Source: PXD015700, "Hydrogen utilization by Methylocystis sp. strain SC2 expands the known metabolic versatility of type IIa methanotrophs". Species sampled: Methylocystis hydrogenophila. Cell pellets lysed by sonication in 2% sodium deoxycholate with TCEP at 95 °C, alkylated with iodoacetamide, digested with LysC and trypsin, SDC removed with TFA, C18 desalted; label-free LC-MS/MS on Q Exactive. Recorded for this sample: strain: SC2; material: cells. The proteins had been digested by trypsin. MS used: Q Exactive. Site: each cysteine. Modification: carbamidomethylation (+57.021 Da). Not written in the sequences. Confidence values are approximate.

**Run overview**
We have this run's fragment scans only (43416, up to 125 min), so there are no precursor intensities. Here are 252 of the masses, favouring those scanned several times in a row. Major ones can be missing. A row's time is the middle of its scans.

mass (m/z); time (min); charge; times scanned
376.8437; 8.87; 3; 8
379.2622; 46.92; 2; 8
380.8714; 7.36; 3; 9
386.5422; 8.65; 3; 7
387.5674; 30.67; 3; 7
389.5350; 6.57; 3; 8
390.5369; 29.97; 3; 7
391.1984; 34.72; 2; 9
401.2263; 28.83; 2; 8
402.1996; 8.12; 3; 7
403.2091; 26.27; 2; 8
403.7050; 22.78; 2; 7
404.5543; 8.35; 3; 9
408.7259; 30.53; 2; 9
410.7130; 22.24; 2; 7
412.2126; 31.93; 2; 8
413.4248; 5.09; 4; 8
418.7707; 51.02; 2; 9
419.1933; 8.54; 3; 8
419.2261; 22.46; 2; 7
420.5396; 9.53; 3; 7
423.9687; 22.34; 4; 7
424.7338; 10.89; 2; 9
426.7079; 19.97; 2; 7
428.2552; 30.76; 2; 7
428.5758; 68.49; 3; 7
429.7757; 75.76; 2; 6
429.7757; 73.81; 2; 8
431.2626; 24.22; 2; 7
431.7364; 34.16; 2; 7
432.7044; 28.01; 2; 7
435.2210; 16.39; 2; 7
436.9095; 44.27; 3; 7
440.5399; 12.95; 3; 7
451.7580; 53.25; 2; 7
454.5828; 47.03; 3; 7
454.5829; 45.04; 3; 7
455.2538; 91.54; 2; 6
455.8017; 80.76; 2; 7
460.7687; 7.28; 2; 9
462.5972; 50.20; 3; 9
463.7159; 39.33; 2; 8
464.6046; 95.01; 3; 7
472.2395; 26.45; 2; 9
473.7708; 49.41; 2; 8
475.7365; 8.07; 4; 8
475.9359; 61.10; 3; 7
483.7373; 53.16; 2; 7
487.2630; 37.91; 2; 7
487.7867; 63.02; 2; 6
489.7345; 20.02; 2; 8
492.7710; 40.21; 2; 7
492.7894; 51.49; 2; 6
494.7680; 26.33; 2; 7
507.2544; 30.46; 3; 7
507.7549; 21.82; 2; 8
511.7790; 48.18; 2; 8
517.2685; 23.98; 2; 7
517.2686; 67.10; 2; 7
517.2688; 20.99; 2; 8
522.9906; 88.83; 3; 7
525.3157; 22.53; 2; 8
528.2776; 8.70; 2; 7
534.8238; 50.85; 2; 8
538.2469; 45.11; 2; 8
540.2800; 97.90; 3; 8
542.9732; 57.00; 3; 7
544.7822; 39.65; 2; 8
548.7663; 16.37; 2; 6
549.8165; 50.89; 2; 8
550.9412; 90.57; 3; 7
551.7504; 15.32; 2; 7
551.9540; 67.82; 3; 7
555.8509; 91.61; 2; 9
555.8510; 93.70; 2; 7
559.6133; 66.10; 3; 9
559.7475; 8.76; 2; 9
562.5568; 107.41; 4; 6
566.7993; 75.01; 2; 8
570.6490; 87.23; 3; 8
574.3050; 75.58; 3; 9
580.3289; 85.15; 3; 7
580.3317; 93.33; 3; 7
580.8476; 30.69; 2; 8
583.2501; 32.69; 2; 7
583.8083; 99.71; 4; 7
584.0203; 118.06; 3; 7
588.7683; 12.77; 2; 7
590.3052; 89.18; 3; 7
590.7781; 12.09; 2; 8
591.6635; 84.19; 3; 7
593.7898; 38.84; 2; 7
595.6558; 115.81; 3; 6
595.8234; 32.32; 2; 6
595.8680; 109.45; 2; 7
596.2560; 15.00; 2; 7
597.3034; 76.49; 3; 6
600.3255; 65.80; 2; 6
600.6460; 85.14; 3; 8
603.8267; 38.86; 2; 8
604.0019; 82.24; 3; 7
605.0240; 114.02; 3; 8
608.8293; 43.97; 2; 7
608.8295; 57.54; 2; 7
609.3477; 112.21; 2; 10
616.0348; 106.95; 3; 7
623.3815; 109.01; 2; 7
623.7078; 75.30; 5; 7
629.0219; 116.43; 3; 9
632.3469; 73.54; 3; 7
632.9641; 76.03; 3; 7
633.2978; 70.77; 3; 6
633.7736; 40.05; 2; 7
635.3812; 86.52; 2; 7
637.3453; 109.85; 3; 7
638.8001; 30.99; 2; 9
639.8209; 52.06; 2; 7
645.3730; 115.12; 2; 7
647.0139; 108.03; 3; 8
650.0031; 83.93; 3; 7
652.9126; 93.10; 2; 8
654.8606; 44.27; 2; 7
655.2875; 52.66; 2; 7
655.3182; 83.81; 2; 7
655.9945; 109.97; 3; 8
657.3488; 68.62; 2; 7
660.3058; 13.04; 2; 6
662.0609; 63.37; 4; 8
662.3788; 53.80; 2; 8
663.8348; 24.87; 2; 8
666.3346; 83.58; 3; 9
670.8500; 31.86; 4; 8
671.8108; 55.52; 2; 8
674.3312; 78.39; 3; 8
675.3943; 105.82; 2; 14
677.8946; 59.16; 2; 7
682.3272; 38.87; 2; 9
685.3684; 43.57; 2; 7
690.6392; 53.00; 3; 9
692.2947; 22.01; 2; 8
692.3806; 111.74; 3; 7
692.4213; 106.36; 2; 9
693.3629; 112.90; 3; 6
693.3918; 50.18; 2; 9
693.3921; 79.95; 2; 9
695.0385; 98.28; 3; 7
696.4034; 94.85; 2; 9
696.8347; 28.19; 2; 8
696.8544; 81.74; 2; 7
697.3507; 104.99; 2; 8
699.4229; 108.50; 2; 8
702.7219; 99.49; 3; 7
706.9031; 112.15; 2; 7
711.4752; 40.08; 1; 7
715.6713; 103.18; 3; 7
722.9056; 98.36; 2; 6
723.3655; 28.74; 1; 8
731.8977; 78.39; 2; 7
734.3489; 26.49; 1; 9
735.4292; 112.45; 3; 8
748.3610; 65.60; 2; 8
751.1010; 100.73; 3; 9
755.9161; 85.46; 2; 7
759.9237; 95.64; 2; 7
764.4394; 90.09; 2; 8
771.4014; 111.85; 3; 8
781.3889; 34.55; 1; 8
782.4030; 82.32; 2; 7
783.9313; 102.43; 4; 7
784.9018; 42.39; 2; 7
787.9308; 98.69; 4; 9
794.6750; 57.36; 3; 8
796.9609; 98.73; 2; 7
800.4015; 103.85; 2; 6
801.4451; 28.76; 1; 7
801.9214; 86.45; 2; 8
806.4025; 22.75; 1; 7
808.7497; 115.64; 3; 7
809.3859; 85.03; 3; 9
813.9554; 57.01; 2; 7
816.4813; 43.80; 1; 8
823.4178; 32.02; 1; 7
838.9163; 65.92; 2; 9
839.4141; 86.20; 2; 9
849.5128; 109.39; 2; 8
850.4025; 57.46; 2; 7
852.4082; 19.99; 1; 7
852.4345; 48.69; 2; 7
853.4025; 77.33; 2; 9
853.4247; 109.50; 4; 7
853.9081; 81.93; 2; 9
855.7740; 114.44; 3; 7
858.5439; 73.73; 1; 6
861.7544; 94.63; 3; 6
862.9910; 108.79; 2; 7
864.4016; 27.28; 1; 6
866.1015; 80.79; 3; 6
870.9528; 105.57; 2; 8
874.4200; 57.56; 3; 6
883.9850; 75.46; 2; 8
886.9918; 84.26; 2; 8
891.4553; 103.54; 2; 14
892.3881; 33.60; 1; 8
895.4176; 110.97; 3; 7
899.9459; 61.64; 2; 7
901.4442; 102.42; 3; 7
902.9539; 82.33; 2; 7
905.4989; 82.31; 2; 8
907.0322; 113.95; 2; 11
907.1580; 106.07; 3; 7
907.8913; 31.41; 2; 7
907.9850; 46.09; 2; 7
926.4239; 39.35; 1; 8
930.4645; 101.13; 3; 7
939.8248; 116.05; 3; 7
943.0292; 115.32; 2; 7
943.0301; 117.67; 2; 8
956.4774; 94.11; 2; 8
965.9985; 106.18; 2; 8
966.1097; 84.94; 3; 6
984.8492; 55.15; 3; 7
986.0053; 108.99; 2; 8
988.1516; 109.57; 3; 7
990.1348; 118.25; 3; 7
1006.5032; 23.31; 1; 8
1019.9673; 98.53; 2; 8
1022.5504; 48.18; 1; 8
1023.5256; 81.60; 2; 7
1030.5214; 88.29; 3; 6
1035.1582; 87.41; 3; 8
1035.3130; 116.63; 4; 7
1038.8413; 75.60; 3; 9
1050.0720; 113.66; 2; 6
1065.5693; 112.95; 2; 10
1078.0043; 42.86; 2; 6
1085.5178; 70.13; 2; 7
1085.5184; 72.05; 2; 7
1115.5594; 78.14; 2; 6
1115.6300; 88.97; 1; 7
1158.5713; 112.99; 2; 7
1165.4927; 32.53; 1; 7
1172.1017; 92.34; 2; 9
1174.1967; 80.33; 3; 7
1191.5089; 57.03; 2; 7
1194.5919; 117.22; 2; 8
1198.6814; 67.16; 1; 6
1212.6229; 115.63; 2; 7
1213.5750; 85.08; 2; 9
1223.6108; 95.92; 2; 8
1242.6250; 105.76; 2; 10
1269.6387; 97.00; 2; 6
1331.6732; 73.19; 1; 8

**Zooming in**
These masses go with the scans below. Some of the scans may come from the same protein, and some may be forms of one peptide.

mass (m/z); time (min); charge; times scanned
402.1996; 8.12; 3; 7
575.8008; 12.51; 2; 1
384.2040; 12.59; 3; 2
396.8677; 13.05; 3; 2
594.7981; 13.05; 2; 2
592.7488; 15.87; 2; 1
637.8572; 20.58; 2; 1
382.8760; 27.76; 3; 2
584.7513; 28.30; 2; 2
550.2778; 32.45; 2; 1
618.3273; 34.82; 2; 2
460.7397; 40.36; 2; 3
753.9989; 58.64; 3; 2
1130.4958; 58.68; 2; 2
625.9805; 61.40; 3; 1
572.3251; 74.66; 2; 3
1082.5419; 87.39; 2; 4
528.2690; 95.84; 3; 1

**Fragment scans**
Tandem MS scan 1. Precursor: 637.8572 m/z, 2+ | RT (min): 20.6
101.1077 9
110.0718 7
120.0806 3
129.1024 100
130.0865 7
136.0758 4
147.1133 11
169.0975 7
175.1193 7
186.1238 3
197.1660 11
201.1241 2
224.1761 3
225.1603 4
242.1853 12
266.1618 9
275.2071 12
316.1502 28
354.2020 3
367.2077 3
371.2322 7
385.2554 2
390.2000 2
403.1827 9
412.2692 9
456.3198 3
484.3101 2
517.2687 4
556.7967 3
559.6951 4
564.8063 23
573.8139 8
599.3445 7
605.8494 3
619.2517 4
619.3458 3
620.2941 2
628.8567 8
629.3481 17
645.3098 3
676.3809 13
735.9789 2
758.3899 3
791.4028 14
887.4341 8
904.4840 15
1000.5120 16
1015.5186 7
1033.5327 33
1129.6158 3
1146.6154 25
Peptide candidates: {"KLEIDYTHKK": "very strong"}
Protein: Elongation factor G (fusA, A0A3G8M7C7, Methylocystis rosea)
Peak assignments: a1 at 101.1077, H immonium at 110.0718, y1-H2O at 129.1024, y1-NH3 at 130.0865, Y immonium at 136.0758, y1 at 147.1133, b2-H2O at 224.1761, b2-NH3 at 225.1603, b2 at 242.1853, int. HK at 266.1618, y2 at 275.2071, b3-NH3 at 354.2020, int. THK at 367.2077, b3 at 371.2322, y3 at 412.2692, a4 at 456.3198, b4 at 484.3101, y8(2+) at 517.2687, b9(2+) at 564.8063, y9(2+) at 573.8139, b5 at 599.3445, precursor-H2O(2+) at 628.8567, precursor-NH3(2+) at 629.3481, y5 at 676.3809, y6 at 791.4028, y7 at 904.4840, b8 at 1000.5120, y8-H2O at 1015.5186, y8 at 1033.5327, y9 at 1146.6154

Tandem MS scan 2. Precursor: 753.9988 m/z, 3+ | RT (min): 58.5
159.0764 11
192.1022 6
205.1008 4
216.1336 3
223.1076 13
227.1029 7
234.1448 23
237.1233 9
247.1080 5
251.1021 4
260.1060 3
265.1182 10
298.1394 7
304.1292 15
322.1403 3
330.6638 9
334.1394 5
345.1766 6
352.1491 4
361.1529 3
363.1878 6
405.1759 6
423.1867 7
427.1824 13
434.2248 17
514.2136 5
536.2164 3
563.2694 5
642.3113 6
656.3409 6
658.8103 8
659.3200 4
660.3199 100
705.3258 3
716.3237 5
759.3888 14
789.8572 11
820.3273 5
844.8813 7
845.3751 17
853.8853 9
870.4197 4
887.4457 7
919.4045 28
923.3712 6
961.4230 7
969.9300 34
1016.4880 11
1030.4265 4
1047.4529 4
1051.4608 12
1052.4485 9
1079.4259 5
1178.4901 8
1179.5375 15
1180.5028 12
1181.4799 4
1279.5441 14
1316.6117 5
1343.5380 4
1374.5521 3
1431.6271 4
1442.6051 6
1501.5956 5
Peptide candidates: {"ASYTMQFDHYEQVPEAESK": "very strong"}
Protein: Elongation factor G (fusA, A0A3G8M7C7, Methylocystis rosea)
Peak assignments: b2 at 159.0764, y2-H2O at 216.1336, int. SY-CO at 223.1076, int. PE at 227.1029, y2 at 234.1448, int. YT-CO at 237.1233, int. YT-H2O at 247.1080, int. SY at 251.1021, int. MQ at 260.1060, int. YT at 265.1182, int. PEA at 298.1394, b3-H2O at 304.1292, b3 at 322.1403, y6(2+) at 330.6638, int. SYT-H2O at 334.1394, y3-H2O at 345.1766, int. SYT at 352.1491, int. TMQ at 361.1529, y3 at 363.1878, b4-H2O at 405.1759, b4 at 423.1867, int. PEAE at 427.1824, y4 at 434.2248, int. PEAES at 514.2136, b5-H2O at 536.2164, y5 at 563.2694, y6-H2O at 642.3113, y11(2+) at 658.8103, y6 at 660.3199, y12(2+) at 716.3237, y7 at 759.3888, y13(2+) at 789.8572, y14-H2O(2+) at 844.8813, y14-NH3(2+) at 845.3751, y14(2+) at 853.8853, y8-NH3 at 870.4197, y8 at 887.4457, y15(2+) at 919.4045, y16-NH3(2+) at 961.4230, y16(2+) at 969.9300, y9 at 1016.4880, y17(2+) at 1051.4608, y11 at 1316.6117, y12 at 1431.6271, b12 at 1501.5956

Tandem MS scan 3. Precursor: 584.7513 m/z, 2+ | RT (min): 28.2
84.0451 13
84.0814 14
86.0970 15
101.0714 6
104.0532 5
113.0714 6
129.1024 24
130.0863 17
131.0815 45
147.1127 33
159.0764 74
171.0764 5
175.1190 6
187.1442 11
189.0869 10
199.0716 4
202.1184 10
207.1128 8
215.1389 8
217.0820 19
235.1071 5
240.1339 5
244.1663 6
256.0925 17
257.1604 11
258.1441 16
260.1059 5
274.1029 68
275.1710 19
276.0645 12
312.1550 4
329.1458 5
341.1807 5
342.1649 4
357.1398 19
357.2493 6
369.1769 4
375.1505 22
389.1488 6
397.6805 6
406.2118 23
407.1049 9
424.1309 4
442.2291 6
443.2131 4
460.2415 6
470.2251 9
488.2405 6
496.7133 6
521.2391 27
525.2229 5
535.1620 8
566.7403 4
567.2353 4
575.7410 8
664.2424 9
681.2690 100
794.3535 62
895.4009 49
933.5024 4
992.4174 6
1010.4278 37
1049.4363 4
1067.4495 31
Peptide candidates: {"TGDTLCDMQK": "very strong"}
Protein: Elongation factor G (fusA, A0A3G8M7C7, Methylocystis rosea)
Peak assignments: Q-NH3 immonium at 84.0451, K-NH3 immonium at 84.0814, L/I immonium at 86.0970, Q immonium at 101.0714, M immonium at 104.0532, y1-H2O at 129.1024, y1-NH3 at 130.0863, a2 at 131.0815, y1 at 147.1127, b2 at 159.0764, int. TL-CO at 187.1442, int. DT-CO at 189.0869, int. DT-H2O at 199.0716, int. TL at 215.1389, int. DT at 217.0820, b3-H2O at 256.0925, y2-H2O at 257.1604, y2-NH3 at 258.1441, int. MQ at 260.1059, b3 at 274.1029, y2 at 275.1710, int. CD at 276.0645, b4-H2O at 357.1398, b4 at 375.1505, int. LCD at 389.1488, y6(2+) at 397.6805, y3 at 406.2118, int. CDM at 407.1049, b5-H2O at 470.2251, y8-H2O(2+) at 496.7133, y4 at 521.2391, y9-H2O(2+) at 525.2229, int. CDMQ at 535.1620, precursor-H2O(2+) at 575.7410, y5-NH3 at 664.2424, y5 at 681.2690, y6 at 794.3535, y7 at 895.4009, y8-H2O at 992.4174, y8 at 1010.4278, y9-H2O at 1049.4363, y9 at 1067.4495

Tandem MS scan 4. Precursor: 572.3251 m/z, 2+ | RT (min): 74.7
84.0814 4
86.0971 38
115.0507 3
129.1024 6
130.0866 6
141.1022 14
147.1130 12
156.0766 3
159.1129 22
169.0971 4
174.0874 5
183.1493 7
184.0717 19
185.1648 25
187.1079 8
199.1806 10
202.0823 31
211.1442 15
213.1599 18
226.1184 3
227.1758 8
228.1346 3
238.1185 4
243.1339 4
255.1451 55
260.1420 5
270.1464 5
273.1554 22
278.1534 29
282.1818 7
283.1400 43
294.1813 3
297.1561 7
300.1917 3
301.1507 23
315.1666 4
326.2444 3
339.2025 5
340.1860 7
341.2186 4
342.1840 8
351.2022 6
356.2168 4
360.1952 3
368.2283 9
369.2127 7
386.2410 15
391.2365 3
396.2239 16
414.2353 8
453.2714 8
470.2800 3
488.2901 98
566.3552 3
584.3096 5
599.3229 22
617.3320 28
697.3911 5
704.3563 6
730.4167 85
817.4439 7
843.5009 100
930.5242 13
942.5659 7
Peptide candidates: {"GGSVLLEPIMK": "very strong"}
Protein: Elongation factor G (fusA, A0A3G8M7C7, Methylocystis rosea)
Peak assignments: K-NH3 immonium at 84.0814, L/I immonium at 86.0971, b2 at 115.0507, y1-H2O at 129.1024, y1-NH3 at 130.0866, y1 at 147.1130, int. SV-CO at 159.1129, int. SV-H2O at 169.0971, a3 at 174.0874, int. PI-CO at 183.1493, b3-H2O at 184.0717, int. VL-CO at 185.1648, int. SV at 187.1079, int. LL-CO at 199.1806, b3 at 202.0823, int. PI at 211.1442, int. VL at 213.1599, int. LL at 227.1758, int. LE at 243.1339, y2-H2O at 260.1420, a4 at 273.1554, y2 at 278.1534, int. SVL-H2O at 282.1818, b4-H2O at 283.1400, int. SVL at 300.1917, b4 at 301.1507, int. VLL at 326.2444, int. LEP at 340.1860, int. PIM at 342.1840, int. LLE at 356.2168, a5 at 386.2410, y3 at 391.2365, b5-H2O at 396.2239, b5 at 414.2353, int. LLEP at 453.2714, y4-H2O at 470.2800, y4 at 488.2901, y5-H2O at 599.3229, y5 at 617.3320, y6 at 730.4167, y7 at 843.5009, y8 at 942.5659

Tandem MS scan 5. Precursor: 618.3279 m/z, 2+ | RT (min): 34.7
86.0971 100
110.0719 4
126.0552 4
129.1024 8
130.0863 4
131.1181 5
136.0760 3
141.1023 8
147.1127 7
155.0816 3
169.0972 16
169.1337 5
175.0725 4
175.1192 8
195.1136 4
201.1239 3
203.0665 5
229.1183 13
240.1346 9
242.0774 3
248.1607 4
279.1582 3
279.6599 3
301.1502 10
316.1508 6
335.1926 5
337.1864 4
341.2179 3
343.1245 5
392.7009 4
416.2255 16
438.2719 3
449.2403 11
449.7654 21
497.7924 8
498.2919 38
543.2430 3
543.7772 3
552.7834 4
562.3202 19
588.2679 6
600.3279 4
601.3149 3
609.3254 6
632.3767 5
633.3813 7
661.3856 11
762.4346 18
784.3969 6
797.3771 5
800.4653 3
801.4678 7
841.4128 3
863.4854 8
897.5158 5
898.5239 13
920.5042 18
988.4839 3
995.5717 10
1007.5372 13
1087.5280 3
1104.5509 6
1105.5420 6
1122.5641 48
Peptide candidates: {"IDSGTTVLNSTK": "very strong"}
Protein: Elongation factor G (fusA, A0A3G8M7C7, Methylocystis rosea)
Peak assignments: L/I immonium at 86.0971, y1-H2O at 129.1024, y1-NH3 at 130.0863, y1 at 147.1127, int. DS-CO at 175.0725, a2 at 201.1239, int. DS at 203.0665, b2 at 229.1183, y2 at 248.1607, b3 at 316.1508, y3 at 335.1926, y4 at 449.2403, y11-H2O(2+) at 552.7834, y5 at 562.3202, precursor-H2O(2+) at 609.3254, y6 at 661.3856, y7 at 762.4346, y8 at 863.4854, y9 at 920.5042, y10 at 1007.5372, y11-H2O at 1104.5509, y11-NH3 at 1105.5420, y11 at 1122.5641

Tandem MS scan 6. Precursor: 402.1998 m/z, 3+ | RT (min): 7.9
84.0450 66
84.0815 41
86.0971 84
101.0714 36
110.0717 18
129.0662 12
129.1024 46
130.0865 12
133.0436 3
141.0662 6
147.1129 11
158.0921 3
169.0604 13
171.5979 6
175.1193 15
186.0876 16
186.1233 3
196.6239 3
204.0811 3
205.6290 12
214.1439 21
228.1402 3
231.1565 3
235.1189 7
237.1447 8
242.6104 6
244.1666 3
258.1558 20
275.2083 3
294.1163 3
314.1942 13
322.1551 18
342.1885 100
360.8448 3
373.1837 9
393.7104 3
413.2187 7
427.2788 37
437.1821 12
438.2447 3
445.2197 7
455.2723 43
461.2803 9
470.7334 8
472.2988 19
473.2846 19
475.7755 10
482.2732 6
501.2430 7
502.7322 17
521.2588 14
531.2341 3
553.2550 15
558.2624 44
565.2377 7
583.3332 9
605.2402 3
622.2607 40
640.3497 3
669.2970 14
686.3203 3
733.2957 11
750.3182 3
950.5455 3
Peptide candidates: {"RGQIQGQDM(+15.99)R": "very strong"}
Protein: Elongation factor G (fusA, A0A3G8M7C7, Methylocystis rosea)
Peak assignments: Q-NH3 immonium at 84.0450, L/I immonium at 86.0971, Q immonium at 101.0714, y1-NH3 at 158.0921, b3(2+) at 171.5979, y1 at 175.1193, b4(2+) at 228.1402, y2-CH4SO at 258.1558, a3 at 314.1942, y2 at 322.1551, b3 at 342.1885, y3-CH4SO at 373.1837, a4 at 427.2788, y3 at 437.1821, b4-NH3 at 438.2447, b4 at 455.2723, y4-CH4SO at 501.2430, y5-CH4SO at 558.2624, y4 at 565.2377, b5 at 583.3332, y5-NH3 at 605.2402, y5 at 622.2607, b6 at 640.3497, y6-CH4SO at 686.3203, y6-NH3 at 733.2957, y6 at 750.3182

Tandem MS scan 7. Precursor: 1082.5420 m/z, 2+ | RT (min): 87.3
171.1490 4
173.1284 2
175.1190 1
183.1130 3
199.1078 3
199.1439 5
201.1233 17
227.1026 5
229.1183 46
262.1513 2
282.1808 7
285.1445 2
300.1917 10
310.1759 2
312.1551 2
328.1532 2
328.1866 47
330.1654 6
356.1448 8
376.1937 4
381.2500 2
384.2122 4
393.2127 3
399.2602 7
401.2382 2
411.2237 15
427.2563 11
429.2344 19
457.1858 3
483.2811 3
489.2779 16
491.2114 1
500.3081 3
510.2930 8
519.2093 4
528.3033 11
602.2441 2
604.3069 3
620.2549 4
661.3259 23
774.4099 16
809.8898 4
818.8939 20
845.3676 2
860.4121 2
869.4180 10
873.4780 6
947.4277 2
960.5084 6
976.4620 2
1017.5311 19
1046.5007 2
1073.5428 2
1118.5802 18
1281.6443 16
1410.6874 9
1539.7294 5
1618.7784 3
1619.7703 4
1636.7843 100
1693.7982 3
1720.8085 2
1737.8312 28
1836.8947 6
Peptide candidates: {"VEVVTPEEYTGSVIGDLNSR": "very strong"}
Protein: Elongation factor G (fusA, A0A3G8M7C7, Methylocystis rosea)
Peak assignments: int. VV-CO at 171.1490, y1 at 175.1190, int. TP at 199.1078, int. VV at 199.1439, a2 at 201.1233, int. PE at 227.1026, b2 at 229.1183, y2 at 262.1513, a3 at 300.1917, b3-H2O at 310.1759, int. TPE at 328.1532, b3 at 328.1866, int. PEE at 356.1448, y3 at 376.1937, a4 at 399.2602, b4 at 427.2563, int. EVVT at 429.2344, y4 at 489.2779, a5 at 500.3081, b5-H2O at 510.2930, int. PEEY at 519.2093, b5 at 528.3033, y5 at 604.3069, int. PEEYT at 620.2549, y6 at 661.3259, y7 at 774.4099, y15-H2O(2+) at 809.8898, y15(2+) at 818.8939, y16-H2O(2+) at 860.4121, y16(2+) at 869.4180, y8 at 873.4780, y9 at 960.5084, y10 at 1017.5311, b9 at 1046.5007, precursor-H2O(2+) at 1073.5428, y11 at 1118.5802, y12 at 1281.6443, y13 at 1410.6874, y14 at 1539.7294, y15-H2O at 1618.7784, y15-H2O 13C at 1619.7703, y15 at 1636.7843, y16-NH3 at 1720.8085, y16 at 1737.8312, y17 at 1836.8947

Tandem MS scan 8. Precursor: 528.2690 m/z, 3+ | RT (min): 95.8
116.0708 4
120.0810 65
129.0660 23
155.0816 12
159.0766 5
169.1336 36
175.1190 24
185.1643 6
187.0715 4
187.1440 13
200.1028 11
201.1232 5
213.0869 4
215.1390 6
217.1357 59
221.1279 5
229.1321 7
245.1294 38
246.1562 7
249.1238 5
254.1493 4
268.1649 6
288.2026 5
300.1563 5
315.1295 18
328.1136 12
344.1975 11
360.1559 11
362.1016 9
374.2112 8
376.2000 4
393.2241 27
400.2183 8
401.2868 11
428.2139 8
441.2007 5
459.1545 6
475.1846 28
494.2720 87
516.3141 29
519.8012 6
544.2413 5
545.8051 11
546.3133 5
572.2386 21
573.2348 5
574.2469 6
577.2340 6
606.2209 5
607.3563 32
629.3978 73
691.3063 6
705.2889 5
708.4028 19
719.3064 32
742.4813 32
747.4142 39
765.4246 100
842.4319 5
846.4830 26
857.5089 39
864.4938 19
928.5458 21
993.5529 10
Peptide candidates: {"IMDDPFVGTITFAR": "very strong"}
Protein: Elongation factor G (fusA, A0A3G8M7C7, Methylocystis rosea)
Peak assignments: F immonium at 120.0810, int. GT at 159.0766, y1 at 175.1190, int. TI-CO at 187.1440, int. DP at 213.0869, int. TI at 215.1390, a2 at 217.1357, int. TF-CO at 221.1279, y2-NH3 at 229.1321, b2 at 245.1294, y2 at 246.1562, int. TF at 249.1238, int. DDP at 328.1136, int. PFV at 344.1975, b3 at 360.1559, int. MDD at 362.1016, y7-H2O(2+) at 374.2112, y3-NH3 at 376.2000, y3 at 393.2241, int. MDDP at 459.1545, b4 at 475.1846, y4 at 494.2720, a5 at 544.2413, y10-H2O(2+) at 545.8051, b5 at 572.2386, y5 at 607.3563, y6 at 708.4028, b6 at 719.3064, y7-H2O at 747.4142, y7 at 765.4246, y8-H2O at 846.4830, y8 at 864.4938, y9-H2O at 993.5529
Looks chimeric with: GAADILDLIR (2+, m/z 528.81): b2 at 129.0660, b3 at 200.1028, y2 at 288.2026, b4 at 315.1295, y3 at 401.2868, b5 at 428.2139, y4 at 516.3141, y5 at 629.3978, y6 at 742.4813, y7 at 857.5089, y8 at 928.5458

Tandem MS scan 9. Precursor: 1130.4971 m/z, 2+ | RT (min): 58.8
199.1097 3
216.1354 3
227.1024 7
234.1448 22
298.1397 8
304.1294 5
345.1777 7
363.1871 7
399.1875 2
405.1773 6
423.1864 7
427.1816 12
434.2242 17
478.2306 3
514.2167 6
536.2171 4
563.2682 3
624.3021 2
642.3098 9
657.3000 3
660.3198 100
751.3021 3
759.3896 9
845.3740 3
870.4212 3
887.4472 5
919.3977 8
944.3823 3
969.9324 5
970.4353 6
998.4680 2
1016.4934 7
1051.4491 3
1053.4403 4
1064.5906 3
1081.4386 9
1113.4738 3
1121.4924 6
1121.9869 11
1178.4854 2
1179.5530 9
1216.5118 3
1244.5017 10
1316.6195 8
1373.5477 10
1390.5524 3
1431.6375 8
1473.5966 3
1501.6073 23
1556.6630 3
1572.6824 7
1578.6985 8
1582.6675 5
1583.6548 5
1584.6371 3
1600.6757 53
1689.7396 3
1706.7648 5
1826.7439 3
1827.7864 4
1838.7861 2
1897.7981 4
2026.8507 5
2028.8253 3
The same neutral mass as scan 2, at another charge and at about the same time. Recurring here: scan 2's y6, y7, y8, y9, y11, y12, y15(2+) and y16(2+).
Peptide candidates: {"ASYTMQFDHYEQVPEAESK": "very strong"}
Protein: Elongation factor G (fusA, A0A3G8M7C7, Methylocystis rosea)
Peak assignments: int. PE-CO at 199.1097, y2-H2O at 216.1354, int. PE at 227.1024, y2 at 234.1448, int. PEA at 298.1397, b3-H2O at 304.1294, y3-H2O at 345.1777, y3 at 363.1871, b4-H2O at 405.1773, b4 at 423.1864, int. PEAE at 427.1816, y4 at 434.2242, int. PEAES at 514.2167, b5-H2O at 536.2171, y5 at 563.2682, y6-H2O at 642.3098, y6 at 660.3198, b12(2+) at 751.3021, y7 at 759.3896, y14-NH3(2+) at 845.3740, y8-NH3 at 870.4212, y8 at 887.4472, y15(2+) at 919.3977, b8 at 944.3823, y16(2+) at 969.9324, y16(2+) 13C at 970.4353, y9-H2O at 998.4680, y9 at 1016.4934, a9 at 1053.4403, b9 at 1081.4386, precursor-H2O(2+) at 1121.4924, precursor-NH3(2+) at 1121.9869, y10 at 1179.5530, a10 at 1216.5118, b10 at 1244.5017, y11 at 1316.6195, b11 at 1373.5477, y12 at 1431.6375, b12 at 1501.6073, a13 at 1572.6824, y13 at 1578.6985, b13-H2O at 1582.6675, b13-NH3 at 1583.6548, b13 at 1600.6757, y14-NH3 at 1689.7396, y14 at 1706.7648, b16 at 1897.7981, b17 at 2026.8507

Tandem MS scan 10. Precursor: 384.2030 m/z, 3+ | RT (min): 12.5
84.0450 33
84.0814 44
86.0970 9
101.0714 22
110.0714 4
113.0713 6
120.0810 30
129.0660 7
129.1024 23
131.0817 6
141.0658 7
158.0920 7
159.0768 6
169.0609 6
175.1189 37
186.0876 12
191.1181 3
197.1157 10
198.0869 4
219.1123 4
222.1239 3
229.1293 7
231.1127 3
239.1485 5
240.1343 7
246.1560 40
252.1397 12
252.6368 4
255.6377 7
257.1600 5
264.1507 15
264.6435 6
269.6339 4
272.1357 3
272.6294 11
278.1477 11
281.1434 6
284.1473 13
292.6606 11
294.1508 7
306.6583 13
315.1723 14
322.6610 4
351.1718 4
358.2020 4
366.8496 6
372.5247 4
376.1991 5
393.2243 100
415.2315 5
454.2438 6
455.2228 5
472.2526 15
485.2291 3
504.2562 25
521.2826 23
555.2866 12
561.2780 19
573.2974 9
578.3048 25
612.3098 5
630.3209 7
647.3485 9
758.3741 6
Peptide candidates: {"KQTGGTGQFAR": "very strong"}
Protein: Elongation factor G (fusA, A0A3G8M7C7, Methylocystis rosea)
Peak assignments: Q-NH3 immonium at 84.0450, K-NH3 immonium at 84.0814, Q immonium at 101.0714, b2-H2O(2+) at 120.0810, int. TG-CO at 131.0817, int. TG-H2O at 141.0658, y1-NH3 at 158.0920, int. TG at 159.0768, y1 at 175.1189, int. GQ at 186.0876, int. FA-CO at 191.1181, y3(2+) at 197.1157, int. FA at 219.1123, y2-NH3 at 229.1293, b2-H2O at 239.1485, b2-NH3 at 240.1343, y2 at 246.1560, b2 at 257.1600, b6-H2O(2+) at 278.1477, y5-NH3(2+) at 281.1434, b7-H2O(2+) at 306.6583, y3-NH3 at 376.1991, y3 at 393.2243, b4 at 415.2315, b5-H2O at 454.2438, b5-NH3 at 455.2228, b5 at 472.2526, y4-NH3 at 504.2562, y4 at 521.2826, b6-H2O at 555.2866, y5-NH3 at 561.2780, b6 at 573.2974, y5 at 578.3048, b7-H2O at 612.3098, b7 at 630.3209, b8 at 758.3741

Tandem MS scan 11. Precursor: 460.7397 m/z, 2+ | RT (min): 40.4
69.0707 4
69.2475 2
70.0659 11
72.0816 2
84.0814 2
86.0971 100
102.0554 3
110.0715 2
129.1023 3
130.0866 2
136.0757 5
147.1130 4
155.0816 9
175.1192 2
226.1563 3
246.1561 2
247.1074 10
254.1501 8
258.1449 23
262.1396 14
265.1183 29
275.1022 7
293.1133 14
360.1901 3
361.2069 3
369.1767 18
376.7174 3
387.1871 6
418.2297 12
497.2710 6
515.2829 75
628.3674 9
Peptide candidates: {"EYIPGVDK": "very strong"}
Protein: Elongation factor G (fusA, A0A3G8M7C7, Methylocystis rosea)
Peak assignments: P immonium at 70.0659, V immonium at 72.0816, K-NH3 immonium at 84.0814, L/I immonium at 86.0971, a1 at 102.0554, y1-H2O at 129.1023, y1-NH3 at 130.0866, Y immonium at 136.0757, y1 at 147.1130, int. PG at 155.0816, int. PGV at 254.1501, y5(2+) at 258.1449, y2 at 262.1396, a2 at 265.1183, b2-H2O at 275.1022, b2 at 293.1133, y3 at 361.2069, int. PGVD at 369.1767, y4 at 418.2297, y5-H2O at 497.2710, y5 at 515.2829, y6 at 628.3674

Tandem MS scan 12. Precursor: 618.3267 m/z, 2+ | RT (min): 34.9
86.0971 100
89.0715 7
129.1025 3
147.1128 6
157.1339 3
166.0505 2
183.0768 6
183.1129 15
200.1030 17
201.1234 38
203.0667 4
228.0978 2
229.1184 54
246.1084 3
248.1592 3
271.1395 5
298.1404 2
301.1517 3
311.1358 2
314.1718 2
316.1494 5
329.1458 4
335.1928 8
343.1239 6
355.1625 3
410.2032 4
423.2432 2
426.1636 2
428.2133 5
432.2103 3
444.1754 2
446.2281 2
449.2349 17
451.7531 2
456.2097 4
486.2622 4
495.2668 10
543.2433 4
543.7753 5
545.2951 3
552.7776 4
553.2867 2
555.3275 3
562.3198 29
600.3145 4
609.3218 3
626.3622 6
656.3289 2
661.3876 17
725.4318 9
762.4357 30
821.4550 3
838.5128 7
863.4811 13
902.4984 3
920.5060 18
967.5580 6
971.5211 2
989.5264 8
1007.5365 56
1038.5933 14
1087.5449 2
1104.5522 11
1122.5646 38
Same precursor as scan 5 and at about the same time. Recurring here: scan 5's y4, y5, y6, y7, y8, y9, y10 and y11.
Peptide candidates: {"IDSGTTVLNSTK": "very strong"}
Protein: Elongation factor G (fusA, A0A3G8M7C7, Methylocystis rosea)
Peak assignments: L/I immonium at 86.0971, y1-H2O at 129.1025, y1 at 147.1128, a2 at 201.1234, int. DS at 203.0667, int. SGT-H2O at 228.0978, b2 at 229.1184, int. SGT at 246.1084, y2 at 248.1592, b3-H2O at 298.1404, b3 at 316.1494, y3 at 335.1928, b4-H2O at 355.1625, y8-H2O(2+) at 423.2432, y4-NH3 at 432.2103, y4 at 449.2349, y9-H2O(2+) at 451.7531, b5-H2O at 456.2097, y10-H2O(2+) at 495.2668, y5-NH3 at 545.2951, y11-H2O(2+) at 552.7776, y5 at 562.3198, precursor-H2O(2+) at 609.3218, b7-H2O at 656.3289, y6 at 661.3876, y7 at 762.4357, y8 at 863.4811, y9-H2O at 902.4984, y9 at 920.5060, y10-H2O at 989.5264, y10 at 1007.5365, y11-H2O at 1104.5522, y11 at 1122.5646

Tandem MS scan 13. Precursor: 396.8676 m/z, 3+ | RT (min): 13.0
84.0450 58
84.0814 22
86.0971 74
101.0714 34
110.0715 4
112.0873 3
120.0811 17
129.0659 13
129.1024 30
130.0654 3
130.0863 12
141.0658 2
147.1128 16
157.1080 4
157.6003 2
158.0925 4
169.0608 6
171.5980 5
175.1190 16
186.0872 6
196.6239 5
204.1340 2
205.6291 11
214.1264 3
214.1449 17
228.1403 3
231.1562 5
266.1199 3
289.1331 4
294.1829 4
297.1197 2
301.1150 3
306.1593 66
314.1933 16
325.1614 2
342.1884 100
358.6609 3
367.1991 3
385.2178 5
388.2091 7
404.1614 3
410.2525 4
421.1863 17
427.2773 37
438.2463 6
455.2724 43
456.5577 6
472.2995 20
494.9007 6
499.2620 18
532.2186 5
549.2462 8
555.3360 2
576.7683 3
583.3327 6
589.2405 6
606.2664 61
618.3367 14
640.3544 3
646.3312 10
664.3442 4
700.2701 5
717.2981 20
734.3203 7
Relative to scan 6, the neutral mass is about 16.00 Da lighter. The peaks in common include that scan's b3, b3(2+), b4, b4(2+), b5, b6 and y1. Moved by the same mass: scan 6's y2 to 306.1593, y3 to 421.1863, y4 to 549.2462, y5 to 606.2664, y6 to 734.3203.
Peptide candidates: {"RGQIQGQDMR": "very strong"}
Protein: Elongation factor G (fusA, A0A3G8M7C7, Methylocystis rosea)
Peak assignments: Q-NH3 immonium at 84.0450, L/I immonium at 86.0971, Q immonium at 101.0714, R-NH3 immonium at 112.0873, y1-H2O at 157.1080, y1-NH3 at 158.0925, b3(2+) at 171.5980, y1 at 175.1190, int. GQ at 186.0872, b4(2+) at 228.1403, y4-H2O(2+) at 266.1199, y2-NH3 at 289.1331, int. GQD at 301.1150, y2 at 306.1593, a3 at 314.1933, b3-NH3 at 325.1614, b3 at 342.1884, y6-H2O(2+) at 358.6609, y3-NH3 at 404.1614, y3 at 421.1863, a4 at 427.2773, b4-NH3 at 438.2463, b4 at 455.2724, y4-NH3 at 532.2186, y4 at 549.2462, a5 at 555.3360, b5 at 583.3327, y5-NH3 at 589.2405, y5 at 606.2664, b6 at 640.3544, y6-NH3 at 717.2981, y6 at 734.3203

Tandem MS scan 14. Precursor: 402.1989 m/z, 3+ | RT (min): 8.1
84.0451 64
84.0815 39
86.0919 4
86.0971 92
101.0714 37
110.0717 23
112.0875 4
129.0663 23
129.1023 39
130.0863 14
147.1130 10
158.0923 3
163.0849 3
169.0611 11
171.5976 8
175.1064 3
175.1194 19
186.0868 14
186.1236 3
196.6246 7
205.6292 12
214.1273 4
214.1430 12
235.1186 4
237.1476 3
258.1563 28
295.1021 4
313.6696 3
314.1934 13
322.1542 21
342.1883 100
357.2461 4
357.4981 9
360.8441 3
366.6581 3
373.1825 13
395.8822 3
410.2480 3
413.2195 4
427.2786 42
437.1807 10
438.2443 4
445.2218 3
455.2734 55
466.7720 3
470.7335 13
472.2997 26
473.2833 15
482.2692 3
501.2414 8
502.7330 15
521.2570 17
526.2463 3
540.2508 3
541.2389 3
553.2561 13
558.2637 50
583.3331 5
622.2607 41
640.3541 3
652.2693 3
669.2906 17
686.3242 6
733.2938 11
Same precursor as scan 6 and at about the same time. The peaks in common include scan 6's b3(2+), b4, b5, b6, y1, y2, y3 and y5.
Peptide candidates: {"RGQIQGQDM(+15.99)R": "very strong"}
Protein: Elongation factor G (fusA, A0A3G8M7C7, Methylocystis rosea)
Peak assignments: Q-NH3 immonium at 84.0451, L/I immonium at 86.0971, Q immonium at 101.0714, R-NH3 immonium at 112.0875, y1-NH3 at 158.0923, b3-NH3(2+) at 163.0849, b3(2+) at 171.5976, y1 at 175.1194, b2 at 214.1273, y2-CH4SO at 258.1563, a3 at 314.1934, y2 at 322.1542, b3 at 342.1883, y6-H2O(2+) at 366.6581, y3-CH4SO at 373.1825, a4 at 427.2786, y3 at 437.1807, b4-NH3 at 438.2443, b4 at 455.2734, y4-CH4SO at 501.2414, y5-CH4SO at 558.2637, b5 at 583.3331, y5 at 622.2607, b6 at 640.3541, y6-CH4SO at 686.3242, y6-NH3 at 733.2938

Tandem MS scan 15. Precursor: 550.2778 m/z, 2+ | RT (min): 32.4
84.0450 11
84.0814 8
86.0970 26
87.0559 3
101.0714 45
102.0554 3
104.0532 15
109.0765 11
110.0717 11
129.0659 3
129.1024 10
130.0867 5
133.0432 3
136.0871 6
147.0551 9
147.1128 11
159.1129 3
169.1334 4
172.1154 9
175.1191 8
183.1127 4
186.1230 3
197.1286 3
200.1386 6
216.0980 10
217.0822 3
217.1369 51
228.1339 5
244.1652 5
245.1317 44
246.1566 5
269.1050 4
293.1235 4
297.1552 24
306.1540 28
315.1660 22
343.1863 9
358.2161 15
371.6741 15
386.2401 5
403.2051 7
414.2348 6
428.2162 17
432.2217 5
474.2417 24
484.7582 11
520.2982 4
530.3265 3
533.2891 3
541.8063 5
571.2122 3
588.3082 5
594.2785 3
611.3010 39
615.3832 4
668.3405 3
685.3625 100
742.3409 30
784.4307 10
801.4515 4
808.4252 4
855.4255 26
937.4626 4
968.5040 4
Peptide candidates: {"MLLMHANNR": "very strong"}
Protein: Elongation factor G (fusA, A0A3G8M7C7, Methylocystis rosea)
Peak assignments: L/I immonium at 86.0970, N immonium at 87.0559, M immonium at 104.0532, H immonium at 110.0717, y1 at 175.1191, a2 at 217.1369, b2 at 245.1317, int. MH at 269.1050, y5(2+) at 306.1540, b3 at 358.2161, y6(2+) at 371.6741, y3 at 403.2051, y7(2+) at 428.2162, y4 at 474.2417, y8(2+) at 484.7582, y5-NH3 at 594.2785, y5 at 611.3010, y6 at 742.3409, y7 at 855.4255, y8 at 968.5040

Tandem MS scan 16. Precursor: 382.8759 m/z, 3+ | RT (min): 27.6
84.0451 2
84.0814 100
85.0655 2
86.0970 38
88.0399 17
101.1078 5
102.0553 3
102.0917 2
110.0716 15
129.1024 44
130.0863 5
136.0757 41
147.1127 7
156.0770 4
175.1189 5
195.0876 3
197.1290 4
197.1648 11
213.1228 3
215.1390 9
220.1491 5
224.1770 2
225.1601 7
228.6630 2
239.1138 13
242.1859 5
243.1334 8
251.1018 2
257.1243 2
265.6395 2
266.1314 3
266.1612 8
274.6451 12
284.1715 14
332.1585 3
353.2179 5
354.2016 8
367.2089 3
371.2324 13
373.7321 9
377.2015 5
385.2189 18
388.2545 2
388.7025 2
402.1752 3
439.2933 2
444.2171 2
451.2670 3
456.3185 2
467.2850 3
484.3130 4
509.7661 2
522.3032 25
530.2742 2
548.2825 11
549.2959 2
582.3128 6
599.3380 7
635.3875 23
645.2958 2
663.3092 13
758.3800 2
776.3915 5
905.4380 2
Relative to scan 1, the neutral mass is about 128.09 Da lighter. The peaks in common include that scan's b2, b3, b4, b5 and y1. Moved by the same mass: that scan's y3 to 284.1715 (y2 here), y5 to 548.2825 (y4 here), y6 to 663.3092 (y5 here), y7 to 776.3915 (y6 here), y8 to 905.4380 (y7 here).
Peptide candidates: {"KLEIDYTHK": "very strong"}
Protein: Elongation factor G (fusA, A0A3G8M7C7, Methylocystis rosea)
Peak assignments: E-H2O immonium at 84.0451, K-NH3 immonium at 84.0814, L/I immonium at 86.0970, D immonium at 88.0399, a1 at 101.1078, E immonium at 102.0553, H immonium at 110.0716, y1-H2O at 129.1024, y1-NH3 at 130.0863, Y immonium at 136.0757, y1 at 147.1127, int. LE-CO at 215.1390, b2-H2O at 224.1770, b2-NH3 at 225.1601, int. TH at 239.1138, b2 at 242.1859, int. LE at 243.1334, y4-H2O(2+) at 265.6395, y4-NH3(2+) at 266.1314, y2-H2O at 266.1612, y4(2+) at 274.6451, y2 at 284.1715, y5(2+) at 332.1585, b3-H2O at 353.2179, b3-NH3 at 354.2016, y3-H2O at 367.2089, b3 at 371.2324, precursor-NH3(3+) at 377.2015, y3 at 385.2189, y6(2+) at 388.7025, int. YTH at 402.1752, y7-H2O(2+) at 444.2171, a4 at 456.3185, b4-NH3 at 467.2850, b4 at 484.3130, y8(2+) at 509.7661, y4-H2O at 530.2742, y4 at 548.2825, b5-NH3 at 582.3128, b5 at 599.3380, y5-H2O at 645.2958, y5 at 663.3092, y6-H2O at 758.3800, y6 at 776.3915, y7 at 905.4380

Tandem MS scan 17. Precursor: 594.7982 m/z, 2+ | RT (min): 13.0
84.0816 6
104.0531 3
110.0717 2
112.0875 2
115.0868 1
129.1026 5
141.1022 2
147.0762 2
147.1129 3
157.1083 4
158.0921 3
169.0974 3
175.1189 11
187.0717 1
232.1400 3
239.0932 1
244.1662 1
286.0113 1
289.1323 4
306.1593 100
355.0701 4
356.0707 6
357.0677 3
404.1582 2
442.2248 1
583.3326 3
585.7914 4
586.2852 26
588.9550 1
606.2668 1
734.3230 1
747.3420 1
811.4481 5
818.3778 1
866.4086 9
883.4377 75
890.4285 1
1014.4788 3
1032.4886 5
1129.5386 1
The same neutral mass as scan 13, at another charge and at about the same time. Shared peaks include that scan's b5, y1, y2, y5 and y6.
Peptide candidates: {"RGQIQGQDMR": "very strong"}
Protein: Elongation factor G (fusA, A0A3G8M7C7, Methylocystis rosea)
Peak assignments: M immonium at 104.0531, R-NH3 immonium at 112.0875, y1-H2O at 157.1083, y1-NH3 at 158.0921, y1 at 175.1189, y2-NH3 at 289.1323, y2 at 306.1593, y3-NH3 at 404.1582, b8(2+) at 442.2248, b5 at 583.3326, precursor-H2O(2+) at 585.7914, precursor-NH3(2+) at 586.2852, y5 at 606.2668, y6 at 734.3230, b8-NH3 at 866.4086, b8 at 883.4377, b9 at 1014.4788, y9 at 1032.4886

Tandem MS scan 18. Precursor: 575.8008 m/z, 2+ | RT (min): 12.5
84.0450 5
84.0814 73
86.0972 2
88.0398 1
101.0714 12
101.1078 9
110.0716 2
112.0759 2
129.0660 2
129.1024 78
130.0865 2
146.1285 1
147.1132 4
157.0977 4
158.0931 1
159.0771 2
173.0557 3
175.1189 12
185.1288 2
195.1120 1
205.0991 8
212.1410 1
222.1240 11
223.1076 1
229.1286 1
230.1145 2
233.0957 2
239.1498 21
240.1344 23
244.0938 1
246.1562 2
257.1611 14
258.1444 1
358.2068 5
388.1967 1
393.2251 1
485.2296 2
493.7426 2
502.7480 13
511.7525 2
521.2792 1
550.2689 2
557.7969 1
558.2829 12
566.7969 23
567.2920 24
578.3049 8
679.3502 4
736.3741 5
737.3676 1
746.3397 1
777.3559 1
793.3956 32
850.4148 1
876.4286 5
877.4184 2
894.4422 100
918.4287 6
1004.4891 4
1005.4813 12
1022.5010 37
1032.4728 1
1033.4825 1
The same neutral mass as scan 10, at another charge and at about the same time. Recurring here: that scan's b2, y1, y2, y3, y4 and y5.
Peptide candidates: {"KQTGGTGQFAR": "very strong"}
Protein: Elongation factor G (fusA, A0A3G8M7C7, Methylocystis rosea)
Peak assignments: Q-NH3 immonium at 84.0450, K-NH3 immonium at 84.0814, Q immonium at 101.0714, a1 at 101.1078, y1-NH3 at 158.0931, int. TG at 159.0771, y1 at 175.1189, y2-NH3 at 229.1286, int. QT at 230.1145, b2-H2O at 239.1498, b2-NH3 at 240.1344, y2 at 246.1562, b2 at 257.1611, b3 at 358.2068, y8-H2O(2+) at 388.1967, y3 at 393.2251, y10-H2O(2+) at 502.7480, y10(2+) at 511.7525, y4 at 521.2792, precursor-H2O(2+) at 566.7969, precursor-NH3(2+) at 567.2920, y5 at 578.3049, y6 at 679.3502, y7 at 736.3741, y8 at 793.3956, y9-H2O at 876.4286, y9-NH3 at 877.4184, y9 at 894.4422, y10-H2O at 1004.4891, y10-NH3 at 1005.4813, y10 at 1022.5010

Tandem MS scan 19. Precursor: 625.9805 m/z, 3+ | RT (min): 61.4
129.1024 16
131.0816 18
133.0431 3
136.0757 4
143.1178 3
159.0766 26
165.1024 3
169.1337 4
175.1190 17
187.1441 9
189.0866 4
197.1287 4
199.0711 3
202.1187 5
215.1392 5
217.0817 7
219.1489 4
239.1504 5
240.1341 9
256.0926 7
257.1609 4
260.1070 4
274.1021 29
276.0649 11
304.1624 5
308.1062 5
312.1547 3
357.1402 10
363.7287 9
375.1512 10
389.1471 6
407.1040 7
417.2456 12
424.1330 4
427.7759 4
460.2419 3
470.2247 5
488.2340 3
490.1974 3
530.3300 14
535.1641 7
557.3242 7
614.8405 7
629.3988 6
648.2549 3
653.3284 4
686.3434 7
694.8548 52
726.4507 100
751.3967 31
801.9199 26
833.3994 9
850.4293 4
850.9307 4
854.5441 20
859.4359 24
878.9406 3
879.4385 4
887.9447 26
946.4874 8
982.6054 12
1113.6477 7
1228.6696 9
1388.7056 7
Compared with scan 3, the neutral mass is about 707.43 Da heavier. The peaks in common include scan 3's b2, b3 and b4. Moved by the same mass: that scan's y1 to 854.5441 (y7 here), y2 to 982.6054 (y8 here), y3 to 1113.6477 (y9 here), y4 to 1228.6696 (y10 here), y5 to 1388.7056 (y11 here).
Peptide candidates: {"TGDTLCDMQKPVILER": "very strong"}
Protein: Elongation factor G (fusA, A0A3G8M7C7, Methylocystis rosea)
Peak assignments: a2 at 131.0816, C(cam) immonium at 133.0431, b2 at 159.0766, int. PV-CO at 169.1337, y1 at 175.1190, int. TL-CO at 187.1441, int. DT-CO at 189.0866, int. PV at 197.1287, int. DT-H2O at 199.0711, int. TL at 215.1392, int. DT at 217.0817, b3-H2O at 256.0926, int. QK at 257.1609, int. MQ at 260.1070, b3 at 274.1021, int. CD at 276.0649, y2 at 304.1624, b4-H2O at 357.1402, y6(2+) at 363.7287, b4 at 375.1512, int. LCD at 389.1471, int. CDM at 407.1040, y3 at 417.2456, y7(2+) at 427.7759, a5 at 460.2419, b5-H2O at 470.2247, b5 at 488.2340, int. DTLC at 490.1974, y4 at 530.3300, int. CDMQ at 535.1641, y9(2+) at 557.3242, y10(2+) at 614.8405, y5 at 629.3988, y11-NH3(2+) at 686.3434, y11(2+) at 694.8548, y6 at 726.4507, y12(2+) at 751.3967, y13(2+) at 801.9199, y14-H2O(2+) at 850.4293, y14-H2O(2+) 13C at 850.9307, y7 at 854.5441, y14(2+) at 859.4359, y15-H2O(2+) at 878.9406, y15-NH3(2+) at 879.4385, y15(2+) at 887.9447, y8 at 982.6054, y9 at 1113.6477, y10 at 1228.6696, y11 at 1388.7056

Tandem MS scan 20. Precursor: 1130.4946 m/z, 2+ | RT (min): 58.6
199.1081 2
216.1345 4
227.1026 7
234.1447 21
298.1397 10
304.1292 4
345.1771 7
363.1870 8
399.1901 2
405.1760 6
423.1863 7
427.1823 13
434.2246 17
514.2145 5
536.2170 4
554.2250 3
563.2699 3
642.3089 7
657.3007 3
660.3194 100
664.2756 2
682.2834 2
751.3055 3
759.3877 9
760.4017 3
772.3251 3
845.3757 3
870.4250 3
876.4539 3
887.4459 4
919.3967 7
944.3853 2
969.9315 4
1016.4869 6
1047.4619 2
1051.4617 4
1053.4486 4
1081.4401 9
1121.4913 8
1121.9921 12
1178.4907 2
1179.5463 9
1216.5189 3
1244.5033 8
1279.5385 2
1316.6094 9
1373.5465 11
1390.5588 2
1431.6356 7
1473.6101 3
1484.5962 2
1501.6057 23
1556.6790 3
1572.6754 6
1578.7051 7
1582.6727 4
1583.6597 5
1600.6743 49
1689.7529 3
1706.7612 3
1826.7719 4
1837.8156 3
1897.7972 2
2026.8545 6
The same neutral mass as scan 2, at another charge and at about the same time. Recurring here: that scan's y6, y7, y8, y9, y11, y12, y16(2+) and y17(2+).
Peptide candidates: {"ASYTMQFDHYEQVPEAESK": "very strong"}
Protein: Elongation factor G (fusA, A0A3G8M7C7, Methylocystis rosea)
Peak assignments: int. PE-CO at 199.1081, y2-H2O at 216.1345, int. PE at 227.1026, y2 at 234.1447, int. PEA at 298.1397, b3-H2O at 304.1292, y3-H2O at 345.1771, y3 at 363.1870, b4-H2O at 405.1760, b4 at 423.1863, int. PEAE at 427.1823, y4 at 434.2246, int. PEAES at 514.2145, b5-H2O at 536.2170, b5 at 554.2250, y5 at 563.2699, y6-H2O at 642.3089, y6 at 660.3194, b6-H2O at 664.2756, b6 at 682.2834, b12(2+) at 751.3055, y7 at 759.3877, y14-NH3(2+) at 845.3757, y8-NH3 at 870.4250, y8 at 887.4459, b8 at 944.3853, y16(2+) at 969.9315, y9 at 1016.4869, y17(2+) at 1051.4617, a9 at 1053.4486, b9 at 1081.4401, precursor-H2O(2+) at 1121.4913, precursor-NH3(2+) at 1121.9921, y10 at 1179.5463, b10 at 1244.5033, y11 at 1316.6094, b11 at 1373.5465, y12 at 1431.6356, a12 at 1473.6101, b12 at 1501.6057, a13 at 1572.6754, y13 at 1578.7051, b13-H2O at 1582.6727, b13-NH3 at 1583.6597, b13 at 1600.6743, y14 at 1706.7612, b15 at 1826.7719, y15 at 1837.8156, b16 at 1897.7972, b17 at 2026.8545

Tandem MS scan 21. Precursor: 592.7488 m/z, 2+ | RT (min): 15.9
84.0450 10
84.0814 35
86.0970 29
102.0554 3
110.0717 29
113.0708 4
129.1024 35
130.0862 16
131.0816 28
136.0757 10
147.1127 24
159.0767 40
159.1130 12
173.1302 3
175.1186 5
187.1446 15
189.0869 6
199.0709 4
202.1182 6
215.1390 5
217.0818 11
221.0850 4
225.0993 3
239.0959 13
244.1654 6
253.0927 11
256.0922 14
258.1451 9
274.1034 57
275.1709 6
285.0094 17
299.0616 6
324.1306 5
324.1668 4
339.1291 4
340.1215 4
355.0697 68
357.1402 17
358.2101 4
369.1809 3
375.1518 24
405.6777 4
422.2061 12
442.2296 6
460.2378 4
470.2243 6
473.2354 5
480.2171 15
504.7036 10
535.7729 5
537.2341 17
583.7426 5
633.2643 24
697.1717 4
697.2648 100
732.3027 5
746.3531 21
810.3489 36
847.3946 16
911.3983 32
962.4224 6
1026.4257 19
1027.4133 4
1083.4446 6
Compared with scan 3, this peptide measures about 15.99 Da heavier. The peaks in common include scan 3's b2, b3, b4, y1 and y2. Moved by the same mass, divided by the ion's charge: that scan's y3 to 422.2061, y4 to 537.2341, y5 to 697.2648, y6 to 810.3489, y6(2+) to 405.6777.
Peptide candidates: {"TGDTLCDM(+15.99)QK": "very strong"}
Protein: Elongation factor G (fusA, A0A3G8M7C7, Methylocystis rosea)
Peak assignments: Q-NH3 immonium at 84.0450, K-NH3 immonium at 84.0814, L/I immonium at 86.0970, y1-H2O at 129.1024, y1-NH3 at 130.0862, a2 at 131.0816, y1 at 147.1127, b2 at 159.0767, int. TL-CO at 187.1446, int. DT-CO at 189.0869, int. DT-H2O at 199.0709, int. TL at 215.1390, int. DT at 217.0818, b3-H2O at 256.0922, y2-NH3 at 258.1451, b3 at 274.1034, y2 at 275.1709, b4-H2O at 357.1402, y3-CH4SO at 358.2101, b4 at 375.1518, y6(2+) at 405.6777, y3 at 422.2061, b5-H2O at 470.2243, y4-CH4SO at 473.2354, y4 at 537.2341, precursor-H2O(2+) at 583.7426, y5-CH4SO at 633.2643, y5 at 697.2648, y6-CH4SO at 746.3531, y6 at 810.3489, y7-CH4SO at 847.3946, y7 at 911.3983, y8-CH4SO at 962.4224, y8 at 1026.4257, y9 at 1083.4446

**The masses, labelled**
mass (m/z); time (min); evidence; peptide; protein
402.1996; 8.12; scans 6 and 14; RGQIQGQDM(+15.99)R; fusA
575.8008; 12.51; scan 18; KQTGGTGQFAR; fusA
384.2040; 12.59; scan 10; KQTGGTGQFAR; fusA
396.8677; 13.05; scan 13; RGQIQGQDMR; fusA
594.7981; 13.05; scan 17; RGQIQGQDMR; fusA
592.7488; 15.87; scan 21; TGDTLCDM(+15.99)QK; fusA
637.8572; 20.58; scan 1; KLEIDYTHKK; fusA
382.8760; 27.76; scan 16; KLEIDYTHK; fusA
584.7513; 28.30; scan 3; TGDTLCDMQK; fusA
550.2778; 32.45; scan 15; MLLMHANNR; fusA
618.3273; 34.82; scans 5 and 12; IDSGTTVLNSTK; fusA
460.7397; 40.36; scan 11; EYIPGVDK; fusA
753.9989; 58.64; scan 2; ASYTMQFDHYEQVPEAESK; fusA
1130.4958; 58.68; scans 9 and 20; ASYTMQFDHYEQVPEAESK; fusA
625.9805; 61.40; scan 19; TGDTLCDMQKPVILER; fusA
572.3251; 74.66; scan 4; GGSVLLEPIMK; fusA
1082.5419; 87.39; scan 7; VEVVTPEEYTGSVIGDLNSR; fusA
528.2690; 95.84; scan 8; IMDDPFVGTITFAR; fusA

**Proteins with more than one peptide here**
- Scans 1, 2, 3, 4, 5, 6, 7, 8, 9, 10, 11, 12, 13, 14, 15, 16, 17, 18, 19, 20 and 21: 13 peptides of Elongation factor G (fusA, A0A3G8M7C7, Methylocystis rosea). These scans cover residues 316-329, 335-346, 355-363, 385-400, 489-508, 536-543, 596-636 and 666-684 of its 691 residues.